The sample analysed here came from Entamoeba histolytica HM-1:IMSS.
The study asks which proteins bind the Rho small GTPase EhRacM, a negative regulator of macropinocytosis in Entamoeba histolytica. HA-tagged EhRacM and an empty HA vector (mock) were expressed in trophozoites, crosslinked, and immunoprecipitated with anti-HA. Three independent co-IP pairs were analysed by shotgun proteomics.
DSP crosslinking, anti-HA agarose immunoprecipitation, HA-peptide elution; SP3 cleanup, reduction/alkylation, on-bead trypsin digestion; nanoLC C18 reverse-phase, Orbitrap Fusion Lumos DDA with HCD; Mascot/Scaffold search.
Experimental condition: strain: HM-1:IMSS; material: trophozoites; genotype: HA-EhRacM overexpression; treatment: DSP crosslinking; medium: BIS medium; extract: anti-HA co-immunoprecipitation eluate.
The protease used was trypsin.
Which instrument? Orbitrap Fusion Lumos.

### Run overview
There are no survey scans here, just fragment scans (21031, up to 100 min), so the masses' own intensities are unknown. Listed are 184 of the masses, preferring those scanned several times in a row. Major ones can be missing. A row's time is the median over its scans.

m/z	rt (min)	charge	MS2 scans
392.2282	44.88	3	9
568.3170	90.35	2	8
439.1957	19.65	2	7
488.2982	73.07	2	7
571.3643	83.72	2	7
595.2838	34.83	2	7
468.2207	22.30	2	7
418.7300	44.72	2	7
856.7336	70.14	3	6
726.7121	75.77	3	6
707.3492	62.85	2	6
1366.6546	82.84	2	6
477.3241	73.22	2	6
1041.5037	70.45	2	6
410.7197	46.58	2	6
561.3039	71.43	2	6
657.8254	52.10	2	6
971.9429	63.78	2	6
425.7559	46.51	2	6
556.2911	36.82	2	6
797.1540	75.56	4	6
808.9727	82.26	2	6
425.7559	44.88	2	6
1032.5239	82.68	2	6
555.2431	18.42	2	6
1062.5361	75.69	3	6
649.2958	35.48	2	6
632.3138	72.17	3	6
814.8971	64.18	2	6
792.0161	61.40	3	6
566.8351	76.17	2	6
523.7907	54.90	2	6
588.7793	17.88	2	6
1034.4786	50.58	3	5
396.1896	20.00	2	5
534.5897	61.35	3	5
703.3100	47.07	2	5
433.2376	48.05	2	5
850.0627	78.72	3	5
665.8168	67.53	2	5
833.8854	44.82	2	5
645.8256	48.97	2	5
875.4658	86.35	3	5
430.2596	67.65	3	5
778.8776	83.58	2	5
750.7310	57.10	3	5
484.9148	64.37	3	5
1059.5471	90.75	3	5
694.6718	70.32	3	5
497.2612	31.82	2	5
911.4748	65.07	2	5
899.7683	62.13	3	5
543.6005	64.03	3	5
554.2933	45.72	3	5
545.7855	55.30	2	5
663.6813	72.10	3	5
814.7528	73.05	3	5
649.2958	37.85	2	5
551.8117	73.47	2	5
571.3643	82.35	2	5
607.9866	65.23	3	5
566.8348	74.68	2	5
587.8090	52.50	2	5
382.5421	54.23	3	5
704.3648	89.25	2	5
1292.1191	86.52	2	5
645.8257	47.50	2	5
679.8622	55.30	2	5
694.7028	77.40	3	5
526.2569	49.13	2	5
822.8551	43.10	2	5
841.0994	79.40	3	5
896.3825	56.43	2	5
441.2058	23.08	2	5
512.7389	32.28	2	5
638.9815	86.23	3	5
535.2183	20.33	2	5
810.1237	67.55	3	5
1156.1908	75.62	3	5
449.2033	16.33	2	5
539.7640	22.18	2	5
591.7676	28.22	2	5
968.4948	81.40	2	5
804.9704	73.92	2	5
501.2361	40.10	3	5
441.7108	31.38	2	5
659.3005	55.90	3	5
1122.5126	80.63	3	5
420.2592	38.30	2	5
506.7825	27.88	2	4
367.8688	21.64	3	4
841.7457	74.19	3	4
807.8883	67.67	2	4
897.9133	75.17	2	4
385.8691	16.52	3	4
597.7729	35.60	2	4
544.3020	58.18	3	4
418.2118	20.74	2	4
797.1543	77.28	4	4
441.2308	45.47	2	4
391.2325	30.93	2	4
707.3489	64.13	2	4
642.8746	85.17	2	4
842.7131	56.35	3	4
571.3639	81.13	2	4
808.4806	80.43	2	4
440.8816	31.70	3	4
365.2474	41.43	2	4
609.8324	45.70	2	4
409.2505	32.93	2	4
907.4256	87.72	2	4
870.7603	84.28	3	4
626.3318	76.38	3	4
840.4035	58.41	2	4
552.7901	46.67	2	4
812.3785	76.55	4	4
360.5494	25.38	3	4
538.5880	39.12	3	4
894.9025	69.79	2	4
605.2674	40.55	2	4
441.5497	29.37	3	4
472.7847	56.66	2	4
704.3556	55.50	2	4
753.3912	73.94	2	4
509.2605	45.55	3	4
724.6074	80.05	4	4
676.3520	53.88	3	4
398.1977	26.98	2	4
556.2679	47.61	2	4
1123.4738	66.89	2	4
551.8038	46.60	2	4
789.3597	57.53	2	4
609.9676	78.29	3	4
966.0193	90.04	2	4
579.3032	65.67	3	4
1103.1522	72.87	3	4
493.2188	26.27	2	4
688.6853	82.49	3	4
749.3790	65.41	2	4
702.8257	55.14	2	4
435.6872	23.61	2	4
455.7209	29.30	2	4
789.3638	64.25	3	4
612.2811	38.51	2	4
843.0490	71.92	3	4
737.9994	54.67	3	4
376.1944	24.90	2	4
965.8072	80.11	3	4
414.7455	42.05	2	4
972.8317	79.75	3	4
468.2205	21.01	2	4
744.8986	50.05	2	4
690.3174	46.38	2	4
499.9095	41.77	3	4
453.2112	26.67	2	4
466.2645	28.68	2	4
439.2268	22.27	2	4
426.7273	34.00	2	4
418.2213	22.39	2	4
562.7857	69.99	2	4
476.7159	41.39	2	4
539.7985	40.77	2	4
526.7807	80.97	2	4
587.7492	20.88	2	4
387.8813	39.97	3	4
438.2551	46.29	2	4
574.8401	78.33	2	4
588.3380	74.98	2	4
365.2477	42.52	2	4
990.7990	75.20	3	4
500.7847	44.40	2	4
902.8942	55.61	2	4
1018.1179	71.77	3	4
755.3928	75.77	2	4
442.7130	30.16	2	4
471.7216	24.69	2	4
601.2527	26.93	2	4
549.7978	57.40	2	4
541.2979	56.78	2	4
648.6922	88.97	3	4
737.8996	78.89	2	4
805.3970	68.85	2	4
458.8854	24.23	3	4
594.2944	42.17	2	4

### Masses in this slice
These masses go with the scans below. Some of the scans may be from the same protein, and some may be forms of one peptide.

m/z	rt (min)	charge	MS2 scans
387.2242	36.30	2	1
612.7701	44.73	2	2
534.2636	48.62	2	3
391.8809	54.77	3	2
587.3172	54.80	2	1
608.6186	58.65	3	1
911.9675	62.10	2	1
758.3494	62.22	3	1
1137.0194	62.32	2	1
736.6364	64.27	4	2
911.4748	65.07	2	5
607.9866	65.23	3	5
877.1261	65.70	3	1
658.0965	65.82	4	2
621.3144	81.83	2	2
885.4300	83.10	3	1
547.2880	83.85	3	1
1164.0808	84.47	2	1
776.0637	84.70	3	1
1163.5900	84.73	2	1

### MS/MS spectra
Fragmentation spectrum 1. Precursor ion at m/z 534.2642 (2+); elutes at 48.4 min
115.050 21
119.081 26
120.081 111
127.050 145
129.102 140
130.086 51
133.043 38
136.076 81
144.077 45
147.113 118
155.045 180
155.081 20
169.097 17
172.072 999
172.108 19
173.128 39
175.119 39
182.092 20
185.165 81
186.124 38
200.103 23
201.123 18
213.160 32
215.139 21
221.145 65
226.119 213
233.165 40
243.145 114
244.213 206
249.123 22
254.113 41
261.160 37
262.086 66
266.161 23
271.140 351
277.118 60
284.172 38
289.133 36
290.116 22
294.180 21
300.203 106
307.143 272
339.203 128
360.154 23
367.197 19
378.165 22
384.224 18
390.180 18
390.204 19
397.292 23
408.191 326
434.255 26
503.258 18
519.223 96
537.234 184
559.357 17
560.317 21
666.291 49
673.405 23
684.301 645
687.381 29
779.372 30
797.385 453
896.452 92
Identified fragments:
| m/z | ion |
|---|---|
| 147.113 | y1 +K |
| 307.143 | y2 +C[+57.0215] |
| 408.191 | y3 +T |
| 537.234 | y4 +E |
| 684.301 | y5 +F |
| 797.385 | y6 +L |
| 896.452 | y7 +V |
| 172.072 | b2 +GN |
| 271.140 | b3 +V |
| 384.224 | b4 +L |
| 129.102 | y1-H2O |
| 130.086 | y1-NH3 |
| 289.133 | y2-H2O |
| 290.116 | y2-NH3 |
| 390.180 | y3-H2O |
| 519.223 | y4-H2O |
| 666.291 | y5-H2O |
| 779.372 | y6-H2O |
| 155.045 | b2-NH3 |
| 254.113 | b3-NH3 |
| 367.197 | b4-NH3 |
| 144.077 | a2 |
| 243.145 | a3 |
| 185.165 | internal VL-CO |
| 213.160 | internal VL |
| 233.165 | internal LF-CO |
| 249.123 | internal FE-CO |
| 261.160 | internal LF |
| 262.086 | internal TC[+57.0215] |
| 277.118 | internal FE |
| 360.154 | internal FET-H2O |
| 378.165 | internal FET |
| 390.204 | internal LFE |
| 120.081 | immonium F |
| 133.043 | immonium C(cam) |
Peptide call: GNVLFETC[+57.0215]K
Estimated confidence: confident

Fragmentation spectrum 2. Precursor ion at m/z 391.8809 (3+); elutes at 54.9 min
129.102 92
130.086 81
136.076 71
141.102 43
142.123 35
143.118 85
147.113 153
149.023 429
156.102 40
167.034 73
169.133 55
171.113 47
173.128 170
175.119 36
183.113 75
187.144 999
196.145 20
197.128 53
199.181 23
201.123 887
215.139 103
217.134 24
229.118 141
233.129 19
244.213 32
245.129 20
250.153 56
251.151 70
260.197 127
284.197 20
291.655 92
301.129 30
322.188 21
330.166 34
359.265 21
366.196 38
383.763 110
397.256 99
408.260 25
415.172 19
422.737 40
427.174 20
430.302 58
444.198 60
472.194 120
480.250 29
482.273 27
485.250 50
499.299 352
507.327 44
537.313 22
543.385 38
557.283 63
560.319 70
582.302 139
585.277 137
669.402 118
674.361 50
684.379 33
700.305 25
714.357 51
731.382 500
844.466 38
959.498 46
Identified fragments:
| m/z | ion |
|---|---|
| 147.113 | y1 +K |
| 260.197 | y2 +L |
| 397.256 | y3 +H |
| 560.319 | y4 +Y |
| 674.361 | y5 +N |
| 731.382 | y6 +G |
| 366.196 | y6++ |
| 844.466 | y7 +L |
| 422.737 | y7++ |
| 959.498 | y8 +D |
| 480.250 | y8++ |
| 215.139 | b2 +TL |
| 330.166 | b3 +D |
| 129.102 | y1-H2O |
| 130.086 | y1-NH3 |
| 714.357 | y6-NH3 |
| 197.128 | b2-H2O |
| 187.144 | a2 |
| 415.172 | internal NYH |
| 472.194 | internal GNYH |
| 136.076 | immonium Y |
Peptide call: TLDLGNYHLK
Estimated confidence: confident

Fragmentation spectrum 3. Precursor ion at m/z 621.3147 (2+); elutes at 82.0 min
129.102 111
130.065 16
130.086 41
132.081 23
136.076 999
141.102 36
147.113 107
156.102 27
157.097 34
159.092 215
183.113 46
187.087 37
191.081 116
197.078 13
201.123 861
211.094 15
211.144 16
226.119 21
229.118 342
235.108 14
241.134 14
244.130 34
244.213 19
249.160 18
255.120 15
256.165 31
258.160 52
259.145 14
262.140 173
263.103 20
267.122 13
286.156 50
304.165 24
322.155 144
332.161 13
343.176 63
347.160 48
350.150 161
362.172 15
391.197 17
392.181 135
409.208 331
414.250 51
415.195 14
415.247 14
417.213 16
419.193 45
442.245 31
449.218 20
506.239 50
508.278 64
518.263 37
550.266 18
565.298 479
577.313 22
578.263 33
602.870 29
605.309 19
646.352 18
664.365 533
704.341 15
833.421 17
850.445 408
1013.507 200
Identified fragments:
| m/z | ion |
|---|---|
| 147.113 | y1 +K |
| 262.140 | y2 +D |
| 409.208 | y3 +F |
| 508.278 | y4 +V |
| 565.298 | y5 +G |
| 664.365 | y6 +V |
| 850.445 | y7 +W |
| 1013.507 | y8 +Y |
| 229.118 | b2 +DL |
| 392.181 | b3 +Y |
| 578.263 | b4 +W |
| 833.421 | b7 +VGV |
| 129.102 | y1-H2O |
| 130.086 | y1-NH3 |
| 244.130 | y2-H2O |
| 391.197 | y3-H2O |
| 646.352 | y6-H2O |
| 417.213 | y7-NH3++ |
| 201.123 | a2 |
| 550.266 | a4 |
| 157.097 | internal VG |
| 235.108 | internal FD-CO |
| 256.165 | internal VGV |
| 258.160 | internal WV-CO |
| 263.103 | internal FD |
| 286.156 | internal WV |
| 304.165 | internal GVF |
| 322.155 | internal YW-CO |
| 343.176 | internal WVG |
| 350.150 | internal YW |
| 362.172 | internal VFD |
| 419.193 | internal GVFD |
| 442.245 | internal WVGV |
| 449.218 | internal YWV |
| 506.239 | internal YWVG |
| 136.076 | immonium Y |
| 159.092 | immonium W |
Peptide call: DLYWVGVFDK
Estimated confidence: confident

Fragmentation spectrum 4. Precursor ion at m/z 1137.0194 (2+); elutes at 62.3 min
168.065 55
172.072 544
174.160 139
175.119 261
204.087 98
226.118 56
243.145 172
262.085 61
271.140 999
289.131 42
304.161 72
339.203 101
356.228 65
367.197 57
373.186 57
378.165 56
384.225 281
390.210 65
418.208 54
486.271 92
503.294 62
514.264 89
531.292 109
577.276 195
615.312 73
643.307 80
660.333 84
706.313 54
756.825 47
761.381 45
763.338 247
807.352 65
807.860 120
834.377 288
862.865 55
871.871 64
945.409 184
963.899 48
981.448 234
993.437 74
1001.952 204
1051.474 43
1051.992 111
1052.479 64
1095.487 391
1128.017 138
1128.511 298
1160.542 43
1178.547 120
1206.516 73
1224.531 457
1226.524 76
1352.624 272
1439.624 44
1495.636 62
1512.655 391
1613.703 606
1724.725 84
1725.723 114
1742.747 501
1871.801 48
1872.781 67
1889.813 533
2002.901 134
Compared with scan 1, the neutral mass is about 1205.51 Da heavier. Recurring here: that scan's b2, b3 and b4. Moved by the same mass: scan 1's y1 to 1352.624 (y11 here), y2 to 1512.655 (y12 here), y3 to 1613.703 (y13 here), y4 to 1742.747 (y14 here), y5 to 1889.813 (y15 here).
Identified fragments:
| m/z | ion |
|---|---|
| 175.119 | y1 +R |
| 304.161 | y2 +E |
| 577.276 | y4 +C[+57.0215]L |
| 706.313 | y5 +E |
| 763.338 | y6 +G |
| 834.377 | y7 +A |
| 981.448 | y8 +F |
| 1095.487 | y9 +N |
| 1224.531 | y10 +E |
| 1352.624 | y11 +K |
| 1512.655 | y12 +C[+57.0215] |
| 756.825 | y12++ |
| 1613.703 | y13 +T |
| 807.352 | y13++ |
| 1742.747 | y14 +E |
| 871.871 | y14++ |
| 1889.813 | y15 +F |
| 945.409 | y15++ |
| 2002.901 | y16 +L |
| 1001.952 | y16++ |
| 172.072 | b2 +GN |
| 271.140 | b3 +V |
| 384.225 | b4 +L |
| 531.292 | b5 +F |
| 660.333 | b6 +E |
| 761.381 | b7 +T |
| 1178.547 | b10 +C[+57.0215]KE |
| 1206.516 | y10-H2O |
| 1495.636 | y12-NH3 |
| 1724.725 | y14-H2O |
| 1725.723 | y14-NH3 |
| 862.865 | y14-H2O++ |
| 1871.801 | y15-H2O |
| 1872.781 | y15-NH3 |
| 993.437 | y16-NH3++ |
| 367.197 | b4-NH3 |
| 514.264 | b5-NH3 |
| 643.307 | b6-NH3 |
| 1160.542 | b10-H2O |
| 243.145 | a3 |
| 356.228 | a4 |
| 503.294 | a5 |
| 1128.017 | prec-H2O++ |
| 1128.511 | prec-NH3++ |
| 262.085 | internal TC[+57.0215] |
| 289.131 | internal C[+57.0215]K |
| 378.165 | internal FET |
| 807.860 | y13++ isotope |
Peptide call: GNVLFETC[+57.0215]KENFAGEC[+57.0215]LER
Estimated confidence: confident

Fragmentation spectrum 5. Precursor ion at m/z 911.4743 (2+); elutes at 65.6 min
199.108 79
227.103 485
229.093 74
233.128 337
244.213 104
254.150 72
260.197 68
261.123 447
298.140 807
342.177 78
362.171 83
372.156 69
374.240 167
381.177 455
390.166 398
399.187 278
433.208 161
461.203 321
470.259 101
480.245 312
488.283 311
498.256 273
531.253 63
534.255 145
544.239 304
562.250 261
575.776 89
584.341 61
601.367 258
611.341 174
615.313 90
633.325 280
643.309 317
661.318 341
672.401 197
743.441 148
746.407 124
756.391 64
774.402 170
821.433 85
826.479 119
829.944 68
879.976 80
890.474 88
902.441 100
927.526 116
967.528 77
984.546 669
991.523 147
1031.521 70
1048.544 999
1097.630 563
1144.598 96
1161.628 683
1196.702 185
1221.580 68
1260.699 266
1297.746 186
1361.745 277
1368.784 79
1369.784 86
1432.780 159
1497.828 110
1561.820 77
Identified fragments:
| m/z | ion |
|---|---|
| 260.197 | y2 +IK |
| 374.240 | y3 +N |
| 488.283 | y4 +N |
| 601.367 | y5 +L |
| 672.401 | y6 +A |
| 743.441 | y7 +A |
| 890.474 | y8 +M[+15.9949] |
| 991.523 | y9 +T |
| 1048.544 | y10 +G |
| 1161.628 | y11 +I |
| 1260.699 | y12 +V |
| 1361.745 | y13 +T |
| 1432.780 | y14 +A |
| 1561.820 | y15 +E |
| 829.944 | y16++ +P |
| 261.123 | b2 +YP |
| 390.166 | b3 +E |
| 461.203 | b4 +A |
| 562.250 | b5 +T |
| 661.318 | b6 +V |
| 774.402 | b7 +I |
| 1221.580 | b12 |
| 584.341 | y5-NH3 |
| 826.479 | y8-CH4SO |
| 927.526 | y9-CH4SO |
| 984.546 | y10-CH4SO |
| 1031.521 | y10-NH3 |
| 1097.630 | y11-CH4SO |
| 1144.598 | y11-NH3 |
| 1196.702 | y12-CH4SO |
| 1297.746 | y13-CH4SO |
| 1368.784 | y14-CH4SO |
| 1497.828 | y15-CH4SO |
| 821.433 | y16-NH3++ |
| 372.156 | b3-H2O |
| 544.239 | b5-H2O |
| 643.309 | b6-H2O |
| 756.391 | b7-H2O |
| 233.128 | a2 |
| 362.171 | a3 |
| 433.208 | a4 |
| 534.255 | a5 |
| 633.325 | a6 |
| 746.407 | a7 |
| 199.108 | internal PE-CO |
| 227.103 | internal PE |
| 229.093 | internal NN |
| 298.140 | internal PEA |
| 342.177 | internal LNN |
| 399.187 | internal PEAT |
| 498.256 | internal PEATV |
| 611.341 | internal PEATVI |
| 1369.784 | y14-CH4SO isotope |
Peptide call: YPEATVIGTM[+15.9949]AALNNIK
Estimated confidence: confident

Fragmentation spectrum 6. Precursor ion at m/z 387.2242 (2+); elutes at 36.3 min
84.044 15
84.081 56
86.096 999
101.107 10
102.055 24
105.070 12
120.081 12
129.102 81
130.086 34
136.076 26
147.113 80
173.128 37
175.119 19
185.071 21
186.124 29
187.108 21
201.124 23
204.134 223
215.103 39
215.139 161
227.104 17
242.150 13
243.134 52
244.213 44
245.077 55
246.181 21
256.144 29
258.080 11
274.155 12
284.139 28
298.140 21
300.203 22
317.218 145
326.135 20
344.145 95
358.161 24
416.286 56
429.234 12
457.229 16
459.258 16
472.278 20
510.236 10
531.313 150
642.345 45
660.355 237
Identified fragments:
| m/z | ion |
|---|---|
| 147.113 | y1 +K |
| 204.134 | y2 +G |
| 317.218 | y3 +I |
| 416.286 | y4 +V |
| 531.313 | y5 +D |
| 660.355 | y6 +E |
| 243.134 | b2 +IE |
| 358.161 | b3 +D |
| 457.229 | b4 +V |
| 129.102 | y1-H2O |
| 130.086 | y1-NH3 |
| 186.124 | y2-H2O |
| 187.108 | y2-NH3 |
| 642.345 | y6-H2O |
| 215.139 | a2 |
| 429.234 | a4 |
| 215.103 | internal DV |
| 245.077 | internal ED |
| 326.135 | internal EDV-H2O |
| 344.145 | internal EDV |
| 84.044 | immonium E-H2O |
| 84.081 | immonium K-NH3 |
| 86.096 | immonium L/I |
| 101.107 | immonium K |
| 102.055 | immonium E |
Peptide call: IEDVIGK
Estimated confidence: confident

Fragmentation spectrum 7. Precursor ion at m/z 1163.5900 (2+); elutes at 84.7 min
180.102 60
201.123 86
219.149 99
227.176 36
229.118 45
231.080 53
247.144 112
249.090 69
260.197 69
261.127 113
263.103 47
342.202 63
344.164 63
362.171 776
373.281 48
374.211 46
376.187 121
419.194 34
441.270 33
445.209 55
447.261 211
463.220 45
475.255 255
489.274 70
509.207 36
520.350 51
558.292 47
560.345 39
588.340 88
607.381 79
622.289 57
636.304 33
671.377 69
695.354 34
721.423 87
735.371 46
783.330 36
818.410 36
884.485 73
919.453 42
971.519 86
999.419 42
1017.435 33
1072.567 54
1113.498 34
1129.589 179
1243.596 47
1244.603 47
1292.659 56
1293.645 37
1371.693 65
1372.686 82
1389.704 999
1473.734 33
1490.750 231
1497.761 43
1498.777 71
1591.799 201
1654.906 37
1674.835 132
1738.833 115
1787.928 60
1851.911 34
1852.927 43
Identified fragments:
| m/z | ion |
|---|---|
| 260.197 | y2 +LK |
| 373.281 | y3 +L |
| 520.350 | y4 +F |
| 607.381 | y5 +S |
| 721.423 | y6 +N |
| 884.485 | y7 +Y |
| 971.519 | y8 +S |
| 1072.567 | y9 +T |
| 1129.589 | y10 +G |
| 1292.659 | y11 +Y |
| 1389.704 | y12 +P |
| 695.354 | y12++ |
| 1490.750 | y13 +T |
| 1591.799 | y14 +T |
| 1738.833 | y15 +M[+15.9949] |
| 1851.911 | y16 +I |
| 247.144 | b2 +VF |
| 362.171 | b3 +D |
| 475.255 | b4 +I |
| 588.340 | b5 +I |
| 735.371 | b6 +M[+15.9949] |
| 1371.693 | y12-H2O |
| 1372.686 | y12-NH3 |
| 1473.734 | y13-NH3 |
| 1674.835 | y15-CH4SO |
| 1787.928 | y16-CH4SO |
| 344.164 | b3-H2O |
| 671.377 | b6-CH4SO |
| 818.410 | b7-H2O |
| 919.453 | b8-H2O |
| 219.149 | a2 |
| 447.261 | a4 |
| 560.345 | a5 |
| 201.123 | internal DI-CO |
| 227.176 | internal II |
| 229.118 | internal DI |
| 231.080 | internal M[+15.9949]T-H2O |
| 249.090 | internal M[+15.9949]T |
| 261.127 | internal IM[+15.9949] |
| 263.103 | internal FD |
| 342.202 | internal DII |
| 374.211 | internal IIM[+15.9949] |
| 376.187 | internal FDI |
| 419.194 | internal TPYG |
| 463.220 | internal IM[+15.9949]TT |
| 489.274 | internal FDII |
| 1852.927 | y16 isotope |
Peptide call: VFDIIM[+15.9949]TTPYGTSYNSFLLK
Estimated confidence: confident

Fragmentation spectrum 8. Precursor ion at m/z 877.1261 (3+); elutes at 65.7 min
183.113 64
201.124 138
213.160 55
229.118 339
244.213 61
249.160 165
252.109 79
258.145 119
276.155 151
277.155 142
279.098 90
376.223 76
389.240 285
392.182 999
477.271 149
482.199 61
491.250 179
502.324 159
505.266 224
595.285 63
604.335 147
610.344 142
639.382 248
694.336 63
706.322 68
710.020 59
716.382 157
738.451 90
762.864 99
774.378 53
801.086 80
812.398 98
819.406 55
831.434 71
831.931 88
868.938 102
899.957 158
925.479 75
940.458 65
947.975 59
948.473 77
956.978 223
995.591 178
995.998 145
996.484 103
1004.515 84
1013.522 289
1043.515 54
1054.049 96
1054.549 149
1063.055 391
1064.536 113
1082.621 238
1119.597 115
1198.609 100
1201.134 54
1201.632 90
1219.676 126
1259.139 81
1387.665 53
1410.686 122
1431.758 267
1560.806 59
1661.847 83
Identified fragments:
| m/z | ion |
|---|---|
| 276.155 | y2 +EK |
| 389.240 | y3 +L |
| 502.324 | y4 +I |
| 639.382 | y5 +H |
| 738.451 | y6 +V |
| 995.591 | y9 +GSL |
| 1082.621 | y10 +S |
| 1219.676 | y11 +H |
| 610.344 | y11++ |
| 1431.758 | y13 +PD |
| 716.382 | y13++ |
| 1560.806 | y14 +E |
| 1661.847 | y15 +T |
| 831.434 | y15++ |
| 899.957 | y16++ +H |
| 956.978 | y17++ +N |
| 1013.522 | y18++ +L |
| 1063.055 | y19++ +V |
| 1119.597 | y20++ +I |
| 1201.134 | y21++ +Y |
| 801.086 | y21+++ |
| 229.118 | b2 +LD |
| 392.182 | b3 +Y |
| 505.266 | b4 +I |
| 604.335 | b5 +V |
| 1198.609 | b10 |
| 1410.686 | b12 +PD |
| 774.378 | b13++ +H |
| 995.998 | b18++ |
| 1064.536 | b19++ +H |
| 258.145 | y2-H2O |
| 947.975 | y17-H2O++ |
| 948.473 | y17-NH3++ |
| 1004.515 | y18-H2O++ |
| 1054.049 | y19-H2O++ |
| 1054.549 | y19-NH3++ |
| 201.124 | a2 |
| 477.271 | a4 |
| 213.160 | internal IV |
| 249.160 | internal YI-CO |
| 252.109 | internal NH |
| 277.155 | internal YI |
| 279.098 | internal DY |
| 376.223 | internal YIV |
| 482.199 | internal NHTE |
| 491.250 | internal DYIV |
| 831.931 | y15++ isotope |
| 1201.632 | y21++ isotope |
Peptide call: LDYIVLNHTEPDHSGSLVHILEK
Estimated confidence: confident

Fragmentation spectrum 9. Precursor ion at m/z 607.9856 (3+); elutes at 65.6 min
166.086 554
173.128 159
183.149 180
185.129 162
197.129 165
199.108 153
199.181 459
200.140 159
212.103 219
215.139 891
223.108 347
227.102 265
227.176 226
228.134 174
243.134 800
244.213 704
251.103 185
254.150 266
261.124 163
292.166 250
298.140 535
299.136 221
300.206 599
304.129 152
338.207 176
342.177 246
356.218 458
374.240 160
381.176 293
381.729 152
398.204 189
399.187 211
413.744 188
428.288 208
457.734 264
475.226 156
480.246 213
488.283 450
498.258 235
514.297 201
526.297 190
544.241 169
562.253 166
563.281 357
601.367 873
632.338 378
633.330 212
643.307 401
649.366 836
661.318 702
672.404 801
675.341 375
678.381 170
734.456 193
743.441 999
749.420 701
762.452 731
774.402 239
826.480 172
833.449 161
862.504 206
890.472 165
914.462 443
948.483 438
The same neutral mass as scan 5, at another charge and at about the same time. The peaks in common include that scan's b6, b7, y3, y4, y5, y6, y7 and y8.
Identified fragments:
| m/z | ion |
|---|---|
| 374.240 | y3 +NIK |
| 488.283 | y4 +N |
| 601.367 | y5 +L |
| 672.404 | y6 +A |
| 743.441 | y7 +A |
| 890.472 | y8 +M[+15.9949] |
| 261.124 | b2 +YP |
| 562.253 | b5 +EAT |
| 661.318 | b6 +V |
| 774.402 | b7 +I |
| 826.480 | y8-CH4SO |
| 544.241 | b5-H2O |
| 643.307 | b6-H2O |
| 914.462 | b9-H2O |
| 298.140 | internal PEA |
| 342.177 | internal LNN |
| 399.187 | internal PEAT |
| 498.258 | internal PEATV |
Peptide call: YPEATVIGTM[+15.9949]AALNNIK
Estimated confidence: confident

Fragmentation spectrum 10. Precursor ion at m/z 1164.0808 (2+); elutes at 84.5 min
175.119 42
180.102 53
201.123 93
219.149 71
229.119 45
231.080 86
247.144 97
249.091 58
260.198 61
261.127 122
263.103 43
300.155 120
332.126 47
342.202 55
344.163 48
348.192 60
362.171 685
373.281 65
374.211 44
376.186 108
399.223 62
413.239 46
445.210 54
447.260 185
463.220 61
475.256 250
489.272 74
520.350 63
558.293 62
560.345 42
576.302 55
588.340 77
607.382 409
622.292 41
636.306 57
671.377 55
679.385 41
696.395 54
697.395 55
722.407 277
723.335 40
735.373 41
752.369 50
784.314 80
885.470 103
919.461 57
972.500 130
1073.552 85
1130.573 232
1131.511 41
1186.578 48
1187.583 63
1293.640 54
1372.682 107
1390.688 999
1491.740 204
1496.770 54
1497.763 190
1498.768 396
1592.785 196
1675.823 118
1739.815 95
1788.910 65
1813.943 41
Relative to scan 7, the neutral mass is about 0.98 Da heavier. Recurring here: that scan's b3, b4, b5, b6, y2, y3, y4 and y5. Shifted by that mass: that scan's y6 to 722.407, y7 to 885.470, y8 to 972.500, y9 to 1073.552, y10 to 1130.573.
Identified fragments:
| m/z | ion |
|---|---|
| 260.198 | y2 +LK |
| 373.281 | y3 +L |
| 520.350 | y4 +F |
| 607.382 | y5 +S |
| 722.407 | y6 +N[+0.9840] |
| 885.470 | y7 +Y |
| 972.500 | y8 +S |
| 1073.552 | y9 +T |
| 1130.573 | y10 +G |
| 1293.640 | y11 +Y |
| 1390.688 | y12 +P |
| 1491.740 | y13 +T |
| 1592.785 | y14 +T |
| 1739.815 | y15 +M[+15.9949] |
| 247.144 | b2 +VF |
| 362.171 | b3 +D |
| 475.256 | b4 +I |
| 588.340 | b5 +I |
| 735.373 | b6 +M[+15.9949] |
| 1372.682 | y12-H2O |
| 1675.823 | y15-CH4SO |
| 1788.910 | y16-CH4SO |
| 344.163 | b3-H2O |
| 671.377 | b6-CH4SO |
| 919.461 | b8-H2O |
| 219.149 | a2 |
| 447.260 | a4 |
| 560.345 | a5 |
| 201.123 | internal DI-CO |
| 229.119 | internal DI |
| 231.080 | internal M[+15.9949]T-H2O |
| 249.091 | internal M[+15.9949]T |
| 261.127 | internal IM[+15.9949] |
| 263.103 | internal FD |
| 300.155 | internal TTP |
| 342.202 | internal DII |
| 348.192 | internal SFL |
| 374.211 | internal IIM[+15.9949] |
| 376.186 | internal FDI |
| 463.220 | internal IM[+15.9949]TT |
| 489.272 | internal FDII |
Peptide call: VFDIIM[+15.9949]TTPYGTSYN[+0.9840]SFLLK
Estimated confidence: confident

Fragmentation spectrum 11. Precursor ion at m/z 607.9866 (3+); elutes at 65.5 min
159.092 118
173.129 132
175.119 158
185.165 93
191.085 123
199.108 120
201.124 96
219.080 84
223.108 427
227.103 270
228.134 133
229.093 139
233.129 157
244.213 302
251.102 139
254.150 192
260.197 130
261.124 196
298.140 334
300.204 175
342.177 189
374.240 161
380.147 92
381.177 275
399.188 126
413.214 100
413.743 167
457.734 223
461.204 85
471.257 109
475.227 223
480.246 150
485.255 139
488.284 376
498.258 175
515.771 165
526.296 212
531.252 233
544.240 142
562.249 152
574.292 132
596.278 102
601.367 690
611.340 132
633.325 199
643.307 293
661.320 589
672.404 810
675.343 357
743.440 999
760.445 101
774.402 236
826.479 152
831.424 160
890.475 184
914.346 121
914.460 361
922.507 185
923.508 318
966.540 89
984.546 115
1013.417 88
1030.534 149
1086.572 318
The same precursor as scan 9 and at about the same time. The peaks in common include scan 9's b6, b7, y3, y4, y5, y6, y7 and y8.
Identified fragments:
| m/z | ion |
|---|---|
| 260.197 | y2 +IK |
| 374.240 | y3 +N |
| 488.284 | y4 +N |
| 601.367 | y5 +L |
| 672.404 | y6 +A |
| 743.440 | y7 +A |
| 890.475 | y8 +M[+15.9949] |
| 261.124 | b2 +YP |
| 461.204 | b4 +EA |
| 562.249 | b5 +T |
| 661.320 | b6 +V |
| 774.402 | b7 +I |
| 831.424 | b8 +G |
| 471.257 | y4-NH3 |
| 826.479 | y8-CH4SO |
| 984.546 | y10-CH4SO |
| 1030.534 | y10-H2O |
| 515.771 | y10-H2O++ |
| 544.240 | b5-H2O |
| 643.307 | b6-H2O |
| 914.460 | b9-H2O |
| 233.129 | a2 |
| 633.325 | a6 |
| 173.129 | internal TV-CO |
| 191.085 | internal M[+15.9949]A-CO |
| 199.108 | internal PE-CO |
| 201.124 | internal TV |
| 219.080 | internal M[+15.9949]A |
| 227.103 | internal PE |
| 228.134 | internal LN |
| 229.093 | internal NN |
| 298.140 | internal PEA |
| 342.177 | internal LNN |
| 399.188 | internal PEAT |
| 413.214 | internal ALNN |
| 498.258 | internal PEATV |
| 611.340 | internal PEATVI |
Peptide call: YPEATVIGTM[+15.9949]AALNNIK
Estimated confidence: confident

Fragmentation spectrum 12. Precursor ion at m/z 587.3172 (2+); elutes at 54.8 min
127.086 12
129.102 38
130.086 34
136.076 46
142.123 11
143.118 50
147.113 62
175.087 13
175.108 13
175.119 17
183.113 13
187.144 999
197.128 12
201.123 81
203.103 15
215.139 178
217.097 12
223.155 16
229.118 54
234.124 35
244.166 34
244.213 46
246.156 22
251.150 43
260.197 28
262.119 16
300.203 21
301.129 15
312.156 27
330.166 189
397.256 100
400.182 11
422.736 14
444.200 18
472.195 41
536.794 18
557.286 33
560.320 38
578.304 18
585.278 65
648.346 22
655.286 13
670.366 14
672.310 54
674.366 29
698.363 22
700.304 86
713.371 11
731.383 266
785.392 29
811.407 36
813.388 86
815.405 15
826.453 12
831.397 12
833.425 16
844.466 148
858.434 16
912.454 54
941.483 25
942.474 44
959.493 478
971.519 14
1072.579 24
The same neutral mass as scan 2, at another charge and at about the same time. The peaks in common include that scan's y2, y3, y4, y5, y6, y7, y7++ and y8.
Identified fragments:
| m/z | ion |
|---|---|
| 147.113 | y1 +K |
| 260.197 | y2 +L |
| 397.256 | y3 +H |
| 560.320 | y4 +Y |
| 674.366 | y5 +N |
| 731.383 | y6 +G |
| 844.466 | y7 +L |
| 422.736 | y7++ |
| 959.493 | y8 +D |
| 1072.579 | y9 +L |
| 536.794 | y9++ |
| 215.139 | b2 +TL |
| 330.166 | b3 +D |
| 129.102 | y1-H2O |
| 130.086 | y1-NH3 |
| 941.483 | y8-H2O |
| 942.474 | y8-NH3 |
| 197.128 | b2-H2O |
| 312.156 | b3-H2O |
| 187.144 | a2 |
| 201.123 | internal LD-CO |
| 223.155 | internal HL-CO |
| 229.118 | internal LD |
| 251.150 | internal HL |
| 301.129 | internal YH |
| 400.182 | internal DLGN |
| 472.195 | internal GNYH |
| 136.076 | immonium Y |
Peptide call: TLDLGNYHLK
Estimated confidence: confident

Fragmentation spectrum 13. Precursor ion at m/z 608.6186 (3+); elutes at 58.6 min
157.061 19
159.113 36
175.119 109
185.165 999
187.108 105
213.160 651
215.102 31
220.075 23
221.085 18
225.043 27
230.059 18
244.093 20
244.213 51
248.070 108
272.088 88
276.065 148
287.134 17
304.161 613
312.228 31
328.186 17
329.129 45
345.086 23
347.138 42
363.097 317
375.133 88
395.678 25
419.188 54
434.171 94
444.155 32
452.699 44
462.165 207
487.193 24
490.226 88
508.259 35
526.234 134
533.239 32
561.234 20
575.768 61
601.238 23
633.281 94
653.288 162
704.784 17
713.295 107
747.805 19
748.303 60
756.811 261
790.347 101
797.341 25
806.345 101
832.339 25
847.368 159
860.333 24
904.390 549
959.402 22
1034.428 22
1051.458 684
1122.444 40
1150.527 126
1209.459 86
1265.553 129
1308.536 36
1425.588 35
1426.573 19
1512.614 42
Identified fragments:
| m/z | ion |
|---|---|
| 175.119 | y1 +R |
| 304.161 | y2 +E |
| 419.188 | y3 +D |
| 490.226 | y4 +A |
| 653.288 | y5 +Y |
| 790.347 | y6 +H |
| 395.678 | y6++ |
| 847.368 | y7 +G |
| 904.390 | y8 +G |
| 452.699 | y8++ |
| 1051.458 | y9 +F |
| 526.234 | y9++ |
| 1150.527 | y10 +V |
| 575.768 | y10++ |
| 1265.553 | y11 +D |
| 633.281 | y11++ |
| 1425.588 | y12 +C[+57.0215] |
| 713.295 | y12++ |
| 1512.614 | y13 +S |
| 756.811 | y13++ |
| 806.345 | y14++ +V |
| 213.160 | b2 +VL |
| 312.228 | b3 +V |
| 287.134 | y2-NH3 |
| 1034.428 | y9-NH3 |
| 704.784 | y12-NH3++ |
| 747.805 | y13-H2O++ |
| 748.303 | y13-NH3++ |
| 797.341 | y14-H2O++ |
| 185.165 | a2 |
| 159.113 | internal VS-CO |
| 187.108 | internal VS |
| 215.102 | internal DV |
| 220.075 | internal SC[+57.0215]-CO |
| 230.059 | internal SC[+57.0215]-H2O |
| 248.070 | internal SC[+57.0215] |
| 276.065 | internal C[+57.0215]D |
| 329.129 | internal VSC[+57.0215]-H2O |
| 345.086 | internal SC[+57.0215]D-H2O |
| 347.138 | internal VSC[+57.0215] |
| 363.097 | internal SC[+57.0215]D |
| 375.133 | internal C[+57.0215]DV |
| 462.165 | internal VSC[+57.0215]D |
| 487.193 | internal HYAD |
Peptide call: VLVSC[+57.0215]DVFGGHYADER
Estimated confidence: confident

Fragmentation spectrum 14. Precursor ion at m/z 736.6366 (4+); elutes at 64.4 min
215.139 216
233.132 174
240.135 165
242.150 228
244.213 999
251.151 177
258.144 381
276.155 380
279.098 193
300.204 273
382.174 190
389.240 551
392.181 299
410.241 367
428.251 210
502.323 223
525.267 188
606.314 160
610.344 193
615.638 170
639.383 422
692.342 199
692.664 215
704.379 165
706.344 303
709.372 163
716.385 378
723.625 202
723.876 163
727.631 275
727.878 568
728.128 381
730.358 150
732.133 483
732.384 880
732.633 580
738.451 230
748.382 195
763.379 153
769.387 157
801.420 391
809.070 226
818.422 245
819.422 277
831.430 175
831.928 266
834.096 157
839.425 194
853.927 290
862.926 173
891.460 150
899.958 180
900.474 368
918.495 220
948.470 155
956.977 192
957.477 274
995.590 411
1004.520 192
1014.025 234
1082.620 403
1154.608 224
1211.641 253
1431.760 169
Against scan 8, the neutral mass is about 314.16 Da heavier. Shared peaks include that scan's y9, y10, y11++, y13, y13++, y15++, y16++ and y17++. Moved by the same mass: that scan's b3 to 706.344 (b6 here), b4 to 819.422 (b7 here), b5 to 918.495 (b8 here).
Identified fragments:
| m/z | ion |
|---|---|
| 276.155 | y2 +EK |
| 389.240 | y3 +L |
| 502.323 | y4 +I |
| 639.383 | y5 +H |
| 738.451 | y6 +V |
| 995.590 | y9 +GSL |
| 1082.620 | y10 +S |
| 610.344 | y11++ +H |
| 1431.760 | y13 +PD |
| 716.385 | y13++ |
| 831.430 | y15++ +TE |
| 899.958 | y16++ +H |
| 956.977 | y17++ +N |
| 839.425 | y22+++ |
| 704.379 | y25++++ +GKL |
| 428.251 | b4 |
| 706.344 | b6 +DY |
| 819.422 | b7 +I |
| 918.495 | b8 +V |
| 862.926 | b15++ |
| 258.144 | y2-H2O |
| 948.470 | y17-NH3++ |
| 1004.520 | y18-H2O++ |
| 410.241 | b4-H2O |
| 525.267 | b5-H2O |
| 801.420 | b7-H2O |
| 748.382 | b13-NH3++ |
| 853.927 | b15-H2O++ |
| 732.133 | prec-H2O++++ |
| 732.384 | prec-NH3++++ |
| 251.151 | internal HI |
| 279.098 | internal DY |
| 392.181 | internal LDY |
| 732.633 | prec-NH3++++ isotope |
| 831.928 | y15++ isotope |
| 957.477 | y17++ isotope |
Peptide call: EGKLDYIVLNHTEPDHSGSLVHILEK
Estimated confidence: confident

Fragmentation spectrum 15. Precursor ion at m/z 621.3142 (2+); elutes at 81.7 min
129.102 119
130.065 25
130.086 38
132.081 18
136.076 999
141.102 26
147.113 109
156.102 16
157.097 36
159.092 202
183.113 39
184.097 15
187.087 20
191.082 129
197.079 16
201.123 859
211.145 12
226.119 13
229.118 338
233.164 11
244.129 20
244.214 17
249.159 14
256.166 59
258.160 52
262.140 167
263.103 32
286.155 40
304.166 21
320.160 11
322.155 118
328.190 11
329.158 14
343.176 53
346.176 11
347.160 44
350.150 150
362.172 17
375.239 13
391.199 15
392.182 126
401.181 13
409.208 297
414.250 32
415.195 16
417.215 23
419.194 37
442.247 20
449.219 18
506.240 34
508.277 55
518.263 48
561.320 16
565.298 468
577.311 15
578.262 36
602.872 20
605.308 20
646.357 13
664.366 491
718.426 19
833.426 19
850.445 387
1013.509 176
Same precursor as scan 3 and at about the same time. Shared peaks include that scan's y1, y2, y3, y4, y5, y6, y7 and y8.
Identified fragments:
| m/z | ion |
|---|---|
| 147.113 | y1 +K |
| 262.140 | y2 +D |
| 409.208 | y3 +F |
| 508.277 | y4 +V |
| 565.298 | y5 +G |
| 664.366 | y6 +V |
| 850.445 | y7 +W |
| 1013.509 | y8 +Y |
| 229.118 | b2 +DL |
| 392.182 | b3 +Y |
| 578.262 | b4 +W |
| 833.426 | b7 +VGV |
| 129.102 | y1-H2O |
| 130.086 | y1-NH3 |
| 244.129 | y2-H2O |
| 391.199 | y3-H2O |
| 646.357 | y6-H2O |
| 417.215 | y7-NH3++ |
| 201.123 | a2 |
| 157.097 | internal VG |
| 256.166 | internal VGV |
| 258.160 | internal WV-CO |
| 263.103 | internal FD |
| 286.155 | internal WV |
| 304.166 | internal GVF |
| 322.155 | internal YW-CO |
| 343.176 | internal WVG |
| 350.150 | internal YW |
| 362.172 | internal VFD |
| 419.194 | internal GVFD |
| 442.247 | internal WVGV |
| 449.219 | internal YWV |
| 506.240 | internal YWVG |
| 136.076 | immonium Y |
| 159.092 | immonium W |
Peptide call: DLYWVGVFDK
Estimated confidence: confident

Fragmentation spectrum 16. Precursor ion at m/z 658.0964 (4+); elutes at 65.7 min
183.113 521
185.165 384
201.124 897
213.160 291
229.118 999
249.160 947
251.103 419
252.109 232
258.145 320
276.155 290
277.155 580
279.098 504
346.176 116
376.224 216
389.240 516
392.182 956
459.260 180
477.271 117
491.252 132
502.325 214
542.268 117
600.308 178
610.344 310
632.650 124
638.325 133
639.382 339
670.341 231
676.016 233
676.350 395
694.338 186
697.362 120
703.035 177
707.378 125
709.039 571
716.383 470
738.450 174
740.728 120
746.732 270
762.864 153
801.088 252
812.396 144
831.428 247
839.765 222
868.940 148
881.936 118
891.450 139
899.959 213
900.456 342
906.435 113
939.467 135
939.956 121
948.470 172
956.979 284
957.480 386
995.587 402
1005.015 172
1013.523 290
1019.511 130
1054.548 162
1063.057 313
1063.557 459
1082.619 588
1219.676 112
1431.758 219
The same neutral mass as scan 8, at another charge and at about the same time. Shared peaks include that scan's y13, y13++, y15++, y16++, y17++, y18++, y19++ and y21+++.
Identified fragments:
| m/z | ion |
|---|---|
| 276.155 | y2 +EK |
| 389.240 | y3 +L |
| 502.325 | y4 +I |
| 639.382 | y5 +H |
| 738.450 | y6 +V |
| 995.587 | y9 +GSL |
| 1082.619 | y10 +S |
| 1219.676 | y11 +H |
| 610.344 | y11++ |
| 1431.758 | y13 +PD |
| 716.383 | y13++ |
| 831.428 | y15++ +TE |
| 899.959 | y16++ +H |
| 600.308 | y16+++ |
| 956.979 | y17++ +N |
| 638.325 | y17+++ |
| 1013.523 | y18++ +L |
| 676.016 | y18+++ |
| 1063.057 | y19++ +V |
| 709.039 | y19+++ |
| 746.732 | y20+++ +I |
| 801.088 | y21+++ +Y |
| 229.118 | b2 +LD |
| 392.182 | b3 +Y |
| 258.145 | y2-H2O |
| 707.378 | y13-H2O++ |
| 891.450 | y16-NH3++ |
| 948.470 | y17-NH3++ |
| 1005.015 | y18-NH3++ |
| 1054.548 | y19-NH3++ |
| 201.124 | a2 |
| 185.165 | internal IV-CO |
| 213.160 | internal IV |
| 249.160 | internal YI-CO |
| 251.103 | internal DY-CO |
| 252.109 | internal NH |
| 277.155 | internal YI |
| 279.098 | internal DY |
| 376.224 | internal YIV |
| 491.252 | internal DYIV |
| 676.350 | y18+++ isotope |
| 900.456 | y16++ isotope |
| 957.480 | y17++ isotope |
| 1063.557 | y19++ isotope |
Peptide call: LDYIVLNHTEPDHSGSLVHILEK
Estimated confidence: confident

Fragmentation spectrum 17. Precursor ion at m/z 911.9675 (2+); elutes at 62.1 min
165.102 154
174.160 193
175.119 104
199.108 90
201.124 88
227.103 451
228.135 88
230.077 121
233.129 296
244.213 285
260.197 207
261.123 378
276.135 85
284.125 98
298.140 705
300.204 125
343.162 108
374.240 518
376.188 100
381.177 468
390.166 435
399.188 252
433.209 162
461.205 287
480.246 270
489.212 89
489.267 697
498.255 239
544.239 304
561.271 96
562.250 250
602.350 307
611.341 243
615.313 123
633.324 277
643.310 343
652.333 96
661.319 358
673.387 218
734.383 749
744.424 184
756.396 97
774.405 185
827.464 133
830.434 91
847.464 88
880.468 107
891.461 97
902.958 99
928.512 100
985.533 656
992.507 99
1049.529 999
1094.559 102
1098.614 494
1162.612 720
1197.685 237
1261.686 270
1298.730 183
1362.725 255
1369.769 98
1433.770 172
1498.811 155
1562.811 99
Against scan 11, the neutral mass is about 0.98 Da heavier. The peaks in common include that scan's b2, b4, b5, b6, b7, y2 and y3. Moved by the same mass: scan 11's y4 to 489.267, y5 to 602.350, y6 to 673.387, y7 to 744.424, y8 to 891.461.
Identified fragments:
| m/z | ion |
|---|---|
| 260.197 | y2 +IK |
| 374.240 | y3 +N |
| 489.267 | y4 +N[+0.9840] |
| 602.350 | y5 +L |
| 673.387 | y6 +A |
| 744.424 | y7 +A |
| 891.461 | y8 +M[+15.9949] |
| 992.507 | y9 +T |
| 1049.529 | y10 +G |
| 1162.612 | y11 +I |
| 1261.686 | y12 +V |
| 1362.725 | y13 +T |
| 1433.770 | y14 +A |
| 1562.811 | y15 +E |
| 830.434 | y16++ +P |
| 261.123 | b2 +YP |
| 390.166 | b3 +E |
| 461.205 | b4 +A |
| 562.250 | b5 +T |
| 661.319 | b6 +V |
| 774.405 | b7 +I |
| 827.464 | y8-CH4SO |
| 928.512 | y9-CH4SO |
| 985.533 | y10-CH4SO |
| 1098.614 | y11-CH4SO |
| 1197.685 | y12-CH4SO |
| 1298.730 | y13-CH4SO |
| 1369.769 | y14-CH4SO |
| 1498.811 | y15-CH4SO |
| 544.239 | b5-H2O |
| 643.310 | b6-H2O |
| 756.396 | b7-H2O |
| 233.129 | a2 |
| 433.209 | a4 |
| 633.324 | a6 |
| 902.958 | prec-H2O++ |
| 199.108 | internal PE-CO |
| 201.124 | internal TV |
| 227.103 | internal PE |
| 228.135 | internal NI |
| 230.077 | internal N[+0.9840]N |
| 298.140 | internal PEA |
| 343.162 | internal LN[+0.9840]N |
| 399.188 | internal PEAT |
| 498.255 | internal PEATV |
| 611.341 | internal PEATVI |
Peptide call: YPEATVIGTM[+15.9949]AALN[+0.9840]NIK
Estimated confidence: probable

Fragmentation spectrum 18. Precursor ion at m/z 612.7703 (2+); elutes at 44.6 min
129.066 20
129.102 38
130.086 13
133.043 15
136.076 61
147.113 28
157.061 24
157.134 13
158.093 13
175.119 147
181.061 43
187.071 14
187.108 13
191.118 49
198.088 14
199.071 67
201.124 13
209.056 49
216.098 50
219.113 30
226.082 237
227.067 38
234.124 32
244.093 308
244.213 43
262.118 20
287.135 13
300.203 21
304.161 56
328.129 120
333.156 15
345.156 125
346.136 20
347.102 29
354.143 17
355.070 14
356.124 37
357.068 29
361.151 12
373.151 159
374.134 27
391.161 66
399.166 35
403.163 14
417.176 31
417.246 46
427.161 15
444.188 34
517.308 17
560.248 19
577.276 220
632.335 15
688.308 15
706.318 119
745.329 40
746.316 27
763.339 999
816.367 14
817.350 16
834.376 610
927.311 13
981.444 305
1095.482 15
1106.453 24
Relative to scan 4, the neutral mass is about 1048.50 Da lighter. Recurring here: scan 4's y1, y2, y4, y5, y6, y7, y8 and y9.
Identified fragments:
| m/z | ion |
|---|---|
| 175.119 | y1 +R |
| 304.161 | y2 +E |
| 417.246 | y3 +L |
| 577.276 | y4 +C[+57.0215] |
| 706.318 | y5 +E |
| 763.339 | y6 +G |
| 834.376 | y7 +A |
| 981.444 | y8 +F |
| 1095.482 | y9 +N |
| 244.093 | b2 +EN |
| 391.161 | b3 +F |
| 158.093 | y1-NH3 |
| 287.135 | y2-NH3 |
| 560.248 | y4-NH3 |
| 688.308 | y5-H2O |
| 745.329 | y6-H2O |
| 746.316 | y6-NH3 |
| 816.367 | y7-H2O |
| 817.350 | y7-NH3 |
| 226.082 | b2-H2O |
| 227.067 | b2-NH3 |
| 373.151 | b3-H2O |
| 374.134 | b3-NH3 |
| 444.188 | b4-H2O |
| 216.098 | a2 |
| 129.066 | internal AG |
| 187.071 | internal GE |
| 191.118 | internal FA-CO |
| 219.113 | internal FA |
| 234.124 | internal NF-CO |
| 262.118 | internal NF |
| 333.156 | internal NFA |
| 347.102 | internal GEC[+57.0215] |
| 403.163 | internal EC[+57.0215]L |
| 133.043 | immonium C(cam) |
Peptide call: ENFAGEC[+57.0215]LER
Estimated confidence: confident

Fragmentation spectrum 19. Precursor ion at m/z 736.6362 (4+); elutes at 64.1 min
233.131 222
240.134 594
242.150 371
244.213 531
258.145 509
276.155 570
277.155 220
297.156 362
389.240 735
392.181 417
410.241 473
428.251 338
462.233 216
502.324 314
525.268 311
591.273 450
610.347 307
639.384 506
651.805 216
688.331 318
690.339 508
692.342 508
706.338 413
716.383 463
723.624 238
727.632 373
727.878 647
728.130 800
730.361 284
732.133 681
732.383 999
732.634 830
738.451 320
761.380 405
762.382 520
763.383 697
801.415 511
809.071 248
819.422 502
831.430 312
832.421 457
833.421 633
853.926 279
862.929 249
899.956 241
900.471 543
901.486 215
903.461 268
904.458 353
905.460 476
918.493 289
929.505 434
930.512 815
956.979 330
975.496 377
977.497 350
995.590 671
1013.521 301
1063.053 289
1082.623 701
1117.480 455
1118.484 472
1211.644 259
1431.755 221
Same precursor as scan 14 and at about the same time. Shared peaks include scan 14's y9, y10, y11++, y13, y13++, y15++, y16++ and y17++.
Identified fragments:
| m/z | ion |
|---|---|
| 276.155 | y2 +EK |
| 389.240 | y3 +L |
| 502.324 | y4 +I |
| 639.384 | y5 +H |
| 738.451 | y6 +V |
| 995.590 | y9 +GSL |
| 1082.623 | y10 +S |
| 610.347 | y11++ +H |
| 1431.755 | y13 +PD |
| 716.383 | y13++ |
| 831.430 | y15++ +TE |
| 899.956 | y16++ +H |
| 956.979 | y17++ +N |
| 1013.521 | y18++ +L |
| 1063.053 | y19++ +V |
| 428.251 | b4 |
| 706.338 | b6 +DY |
| 819.422 | b7 +I |
| 918.493 | b8 +V |
| 862.929 | b15++ |
| 258.145 | y2-H2O |
| 297.156 | b3-H2O |
| 410.241 | b4-H2O |
| 525.268 | b5-H2O |
| 688.331 | b6-H2O |
| 801.415 | b7-H2O |
| 853.926 | b15-H2O++ |
| 732.133 | prec-H2O++++ |
| 732.383 | prec-NH3++++ |
| 277.155 | internal YI |
| 392.181 | internal LDY |
| 732.634 | prec-NH3++++ isotope |
Peptide call: EGKLDYIVLNHTEPDHSGSLVHILEK
Estimated confidence: confident

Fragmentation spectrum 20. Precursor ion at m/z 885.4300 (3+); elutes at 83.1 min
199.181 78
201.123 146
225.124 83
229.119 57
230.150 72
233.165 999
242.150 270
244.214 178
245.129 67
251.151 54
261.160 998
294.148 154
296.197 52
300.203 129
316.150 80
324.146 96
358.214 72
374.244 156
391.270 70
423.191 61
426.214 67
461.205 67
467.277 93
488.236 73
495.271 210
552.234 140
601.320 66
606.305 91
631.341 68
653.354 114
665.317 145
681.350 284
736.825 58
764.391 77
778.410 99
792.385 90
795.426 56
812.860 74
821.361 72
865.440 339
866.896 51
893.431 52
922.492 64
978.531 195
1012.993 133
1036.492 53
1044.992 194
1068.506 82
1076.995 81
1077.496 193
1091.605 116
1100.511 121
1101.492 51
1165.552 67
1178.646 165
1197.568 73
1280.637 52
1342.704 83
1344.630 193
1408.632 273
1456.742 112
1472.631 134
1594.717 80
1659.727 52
Identified fragments:
| m/z | ion |
|---|---|
| 294.148 | y2 +M[+15.9949]K |
| 423.191 | y3 +E |
| 552.234 | y4 +E |
| 665.317 | y5 +I |
| 764.391 | y6 +V |
| 865.440 | y7 +T |
| 1472.631 | y12 |
| 736.825 | y12++ |
| 1076.995 | y17++ |
| 1197.568 | y19++ +IQ |
| 261.160 | b2 +FL |
| 374.244 | b3 +I |
| 230.150 | y2-CH4SO |
| 488.236 | y4-CH4SO |
| 601.320 | y5-CH4SO |
| 1408.632 | y12-CH4SO |
| 1594.717 | y13-CH4SO |
| 1044.992 | y17-CH4SO++ |
| 631.341 | b10-H2O++ |
| 233.165 | a2 |
| 201.123 | internal TV |
| 242.150 | internal IQ |
| 245.129 | internal PF |
| 251.151 | internal LH |
| 324.146 | internal HW |
| 358.214 | internal PFL |
| 495.271 | internal PFLH |
| 681.350 | internal PFLHW |
| 1077.496 | y17++ isotope |
Peptide call: FLIQPFLHWPDTM[+31.9898]MTVIEEM[+15.9949]K
Estimated confidence: possible
Other candidates: FLIQPFLHWPDTMM[+31.9898]TVIEEM[+15.9949]K - possible
Same sequence; the site is what is uncertain.

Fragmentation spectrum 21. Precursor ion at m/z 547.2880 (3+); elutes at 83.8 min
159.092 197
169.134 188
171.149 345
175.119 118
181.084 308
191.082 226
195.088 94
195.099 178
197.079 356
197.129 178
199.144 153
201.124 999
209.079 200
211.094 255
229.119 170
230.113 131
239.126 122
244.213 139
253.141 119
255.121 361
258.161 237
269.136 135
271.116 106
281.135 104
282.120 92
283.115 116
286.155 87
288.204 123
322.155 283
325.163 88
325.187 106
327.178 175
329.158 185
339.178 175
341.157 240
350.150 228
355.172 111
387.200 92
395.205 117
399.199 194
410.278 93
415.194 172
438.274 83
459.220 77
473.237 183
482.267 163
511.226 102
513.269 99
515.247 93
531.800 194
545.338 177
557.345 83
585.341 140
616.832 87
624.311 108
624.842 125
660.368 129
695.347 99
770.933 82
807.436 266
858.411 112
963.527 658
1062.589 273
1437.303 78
Compared with scan 3, this peptide measures about 398.23 Da heavier. Shared peaks include scan 3's b2. Moved by the same mass: that scan's y1 to 545.338 (y4 here), y2 to 660.368 (y5 here), y3 to 807.436 (y6 here), y5 to 963.527 (y8 here), y6 to 1062.589 (y9 here).
Identified fragments:
| m/z | ion |
|---|---|
| 175.119 | y1 +R |
| 288.204 | y2 +L |
| 545.338 | y4 +KE |
| 660.368 | y5 +D |
| 807.436 | y6 +F |
| 963.527 | y8 +GV |
| 482.267 | y8++ |
| 1062.589 | y9 +V |
| 531.800 | y9++ |
| 624.842 | y10++ +W |
| 229.119 | b2 +DL |
| 201.124 | a2 |
| 159.092 | immonium W |
Peptide call: DLYWVGVFDKELR
Estimated confidence: confident

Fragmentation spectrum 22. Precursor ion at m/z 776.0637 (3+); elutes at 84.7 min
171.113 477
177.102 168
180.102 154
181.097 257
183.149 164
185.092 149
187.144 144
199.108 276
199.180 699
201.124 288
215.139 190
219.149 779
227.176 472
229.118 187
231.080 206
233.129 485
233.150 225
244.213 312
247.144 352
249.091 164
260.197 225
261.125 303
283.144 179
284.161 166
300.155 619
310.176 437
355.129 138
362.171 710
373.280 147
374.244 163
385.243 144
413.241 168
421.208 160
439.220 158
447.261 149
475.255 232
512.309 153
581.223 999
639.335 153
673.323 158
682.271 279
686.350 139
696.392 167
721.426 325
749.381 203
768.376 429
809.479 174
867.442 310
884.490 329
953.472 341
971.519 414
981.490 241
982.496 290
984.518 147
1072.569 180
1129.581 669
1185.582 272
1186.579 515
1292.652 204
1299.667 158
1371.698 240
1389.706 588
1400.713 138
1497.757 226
Same neutral mass as scan 7, at another charge and at about the same time. Recurring here: scan 7's y3, y6, y7, y8, y9, y10, y11 and y12.
Identified fragments:
| m/z | ion |
|---|---|
| 260.197 | y2 +LK |
| 373.280 | y3 +L |
| 187.144 | y3++ |
| 721.426 | y6 +NSF |
| 884.490 | y7 +Y |
| 971.519 | y8 +S |
| 1072.569 | y9 +T |
| 1129.581 | y10 +G |
| 1292.652 | y11 +Y |
| 1389.706 | y12 +P |
| 247.144 | b2 +VF |
| 362.171 | b3 +D |
| 475.255 | b4 +I |
| 1371.698 | y12-H2O |
| 686.350 | y12-H2O++ |
| 219.149 | a2 |
| 447.261 | a4 |
| 374.244 | internal FLL |
Peptide call: VFDIIM[+15.9949]TTPYGTSYNSFLLK
Estimated confidence: confident
Likely also present: LGEIVTTIPTIGFNVETVEYK (3+, m/z 775.09): b2 171.113, b3 300.155, y2 310.176, b4 413.241, y3 439.220, b5 512.309, y5 639.335, y6 768.376, y7 867.442, y8 981.490, y10 1185.582

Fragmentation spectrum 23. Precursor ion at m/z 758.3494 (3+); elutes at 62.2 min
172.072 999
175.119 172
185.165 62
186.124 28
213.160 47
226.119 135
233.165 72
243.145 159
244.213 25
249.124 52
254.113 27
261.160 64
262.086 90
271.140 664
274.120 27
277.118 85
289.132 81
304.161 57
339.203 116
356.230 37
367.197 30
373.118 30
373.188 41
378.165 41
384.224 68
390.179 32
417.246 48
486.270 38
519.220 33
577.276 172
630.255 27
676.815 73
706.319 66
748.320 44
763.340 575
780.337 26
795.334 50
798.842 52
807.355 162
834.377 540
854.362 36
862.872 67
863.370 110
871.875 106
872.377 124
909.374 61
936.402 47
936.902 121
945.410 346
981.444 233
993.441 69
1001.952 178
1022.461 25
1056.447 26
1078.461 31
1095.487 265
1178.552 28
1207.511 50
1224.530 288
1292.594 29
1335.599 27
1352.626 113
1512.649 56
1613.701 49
Same neutral mass as scan 4, in a different charge state and at about the same time. The peaks in common include that scan's y10, y11, y12, y13, y13++, y14++, y15++ and y16++.
Identified fragments:
| m/z | ion |
|---|---|
| 175.119 | y1 +R |
| 304.161 | y2 +E |
| 417.246 | y3 +L |
| 577.276 | y4 +C[+57.0215] |
| 706.319 | y5 +E |
| 763.340 | y6 +G |
| 834.377 | y7 +A |
| 981.444 | y8 +F |
| 1095.487 | y9 +N |
| 1224.530 | y10 +E |
| 1352.626 | y11 +K |
| 676.815 | y11++ |
| 1512.649 | y12 +C[+57.0215] |
| 1613.701 | y13 +T |
| 807.355 | y13++ |
| 871.875 | y14++ +E |
| 945.410 | y15++ +F |
| 1001.952 | y16++ +L |
| 172.072 | b2 +GN |
| 271.140 | b3 +V |
| 384.224 | b4 +L |
| 1178.552 | b10 |
| 1292.594 | b11 +N |
| 1078.461 | y9-NH3 |
| 1207.511 | y10-NH3 |
| 1335.599 | y11-NH3 |
| 748.320 | y12-NH3++ |
| 798.842 | y13-NH3++ |
| 862.872 | y14-H2O++ |
| 863.370 | y14-NH3++ |
| 936.402 | y15-H2O++ |
| 936.902 | y15-NH3++ |
| 993.441 | y16-NH3++ |
| 254.113 | b3-NH3 |
| 367.197 | b4-NH3 |
| 243.145 | a3 |
| 356.230 | a4 |
| 185.165 | internal VL-CO |
| 213.160 | internal VL |
| 233.165 | internal LF-CO |
| 249.124 | internal FE-CO |
| 261.160 | internal LF |
| 262.086 | internal TC[+57.0215] |
| 274.120 | internal C[+57.0215]L |
| 277.118 | internal FE |
| 289.132 | internal C[+57.0215]K |
| 378.165 | internal FET |
| 390.179 | internal TC[+57.0215]K |
| 519.220 | internal ETC[+57.0215]K |
| 872.377 | y14++ isotope |
Peptide call: GNVLFETC[+57.0215]KENFAGEC[+57.0215]LER
Estimated confidence: confident

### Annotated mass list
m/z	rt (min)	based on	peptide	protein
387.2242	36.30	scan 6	IEDVIGK	Type A flavoprotein, putative (B1N2F9)
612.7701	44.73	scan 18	ENFAGEC[+57.0215]LER	Type A flavoprotein, putative (B1N2F9)
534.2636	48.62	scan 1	GNVLFETC[+57.0215]K	Type A flavoprotein, putative (B1N2F9)
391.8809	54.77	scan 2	TLDLGNYHLK	Type A flavoprotein, putative (B1N2F9)
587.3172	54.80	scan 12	TLDLGNYHLK	Type A flavoprotein, putative (B1N2F9)
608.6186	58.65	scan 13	VLVSC[+57.0215]DVFGGHYADER	Type A flavoprotein, putative (B1N2F9)
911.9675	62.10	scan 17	YPEATVIGTM[+15.9949]AALN[+0.9840]NIK	Type A flavoprotein, putative (B1N2F9)
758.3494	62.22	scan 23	GNVLFETC[+57.0215]KENFAGEC[+57.0215]LER	Type A flavoprotein, putative (B1N2F9)
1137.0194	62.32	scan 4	GNVLFETC[+57.0215]KENFAGEC[+57.0215]LER	Type A flavoprotein, putative (B1N2F9)
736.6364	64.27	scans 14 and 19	EGKLDYIVLNHTEPDHSGSLVHILEK	Type A flavoprotein, putative (B1N2F9)
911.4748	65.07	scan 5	YPEATVIGTM[+15.9949]AALNNIK	Type A flavoprotein, putative (B1N2F9)
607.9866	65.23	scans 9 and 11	YPEATVIGTM[+15.9949]AALNNIK	Type A flavoprotein, putative (B1N2F9)
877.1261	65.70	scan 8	LDYIVLNHTEPDHSGSLVHILEK	Type A flavoprotein, putative (B1N2F9)
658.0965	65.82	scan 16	LDYIVLNHTEPDHSGSLVHILEK	Type A flavoprotein, putative (B1N2F9)
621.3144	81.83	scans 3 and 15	DLYWVGVFDK	Type A flavoprotein, putative (B1N2F9)
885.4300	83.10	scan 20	FLIQPFLHWPDTM[+31.9898]MTVIEEM[+15.9949]K (site uncertain)	Type A flavoprotein, putative (B1N2F9)
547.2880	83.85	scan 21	DLYWVGVFDKELR	Type A flavoprotein, putative (B1N2F9)
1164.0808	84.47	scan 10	VFDIIM[+15.9949]TTPYGTSYN[+0.9840]SFLLK	Type A flavoprotein, putative (B1N2F9)
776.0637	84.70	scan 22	VFDIIM[+15.9949]TTPYGTSYNSFLLK	Type A flavoprotein, putative (B1N2F9)
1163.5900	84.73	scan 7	VFDIIM[+15.9949]TTPYGTSYNSFLLK	Type A flavoprotein, putative (B1N2F9)

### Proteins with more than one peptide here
- Scans 1, 2, 3, 4, 5, 6, 7, 8, 9, 10, 11, 12, 13, 14, 15, 16, 17, 18, 19, 20, 21, 22 and 23: 13 peptides of Type A flavoprotein, putative (EHI_096710, B1N2F9). These scans cover residues 9-41, 45-113 and 132-178 of its 406 residues.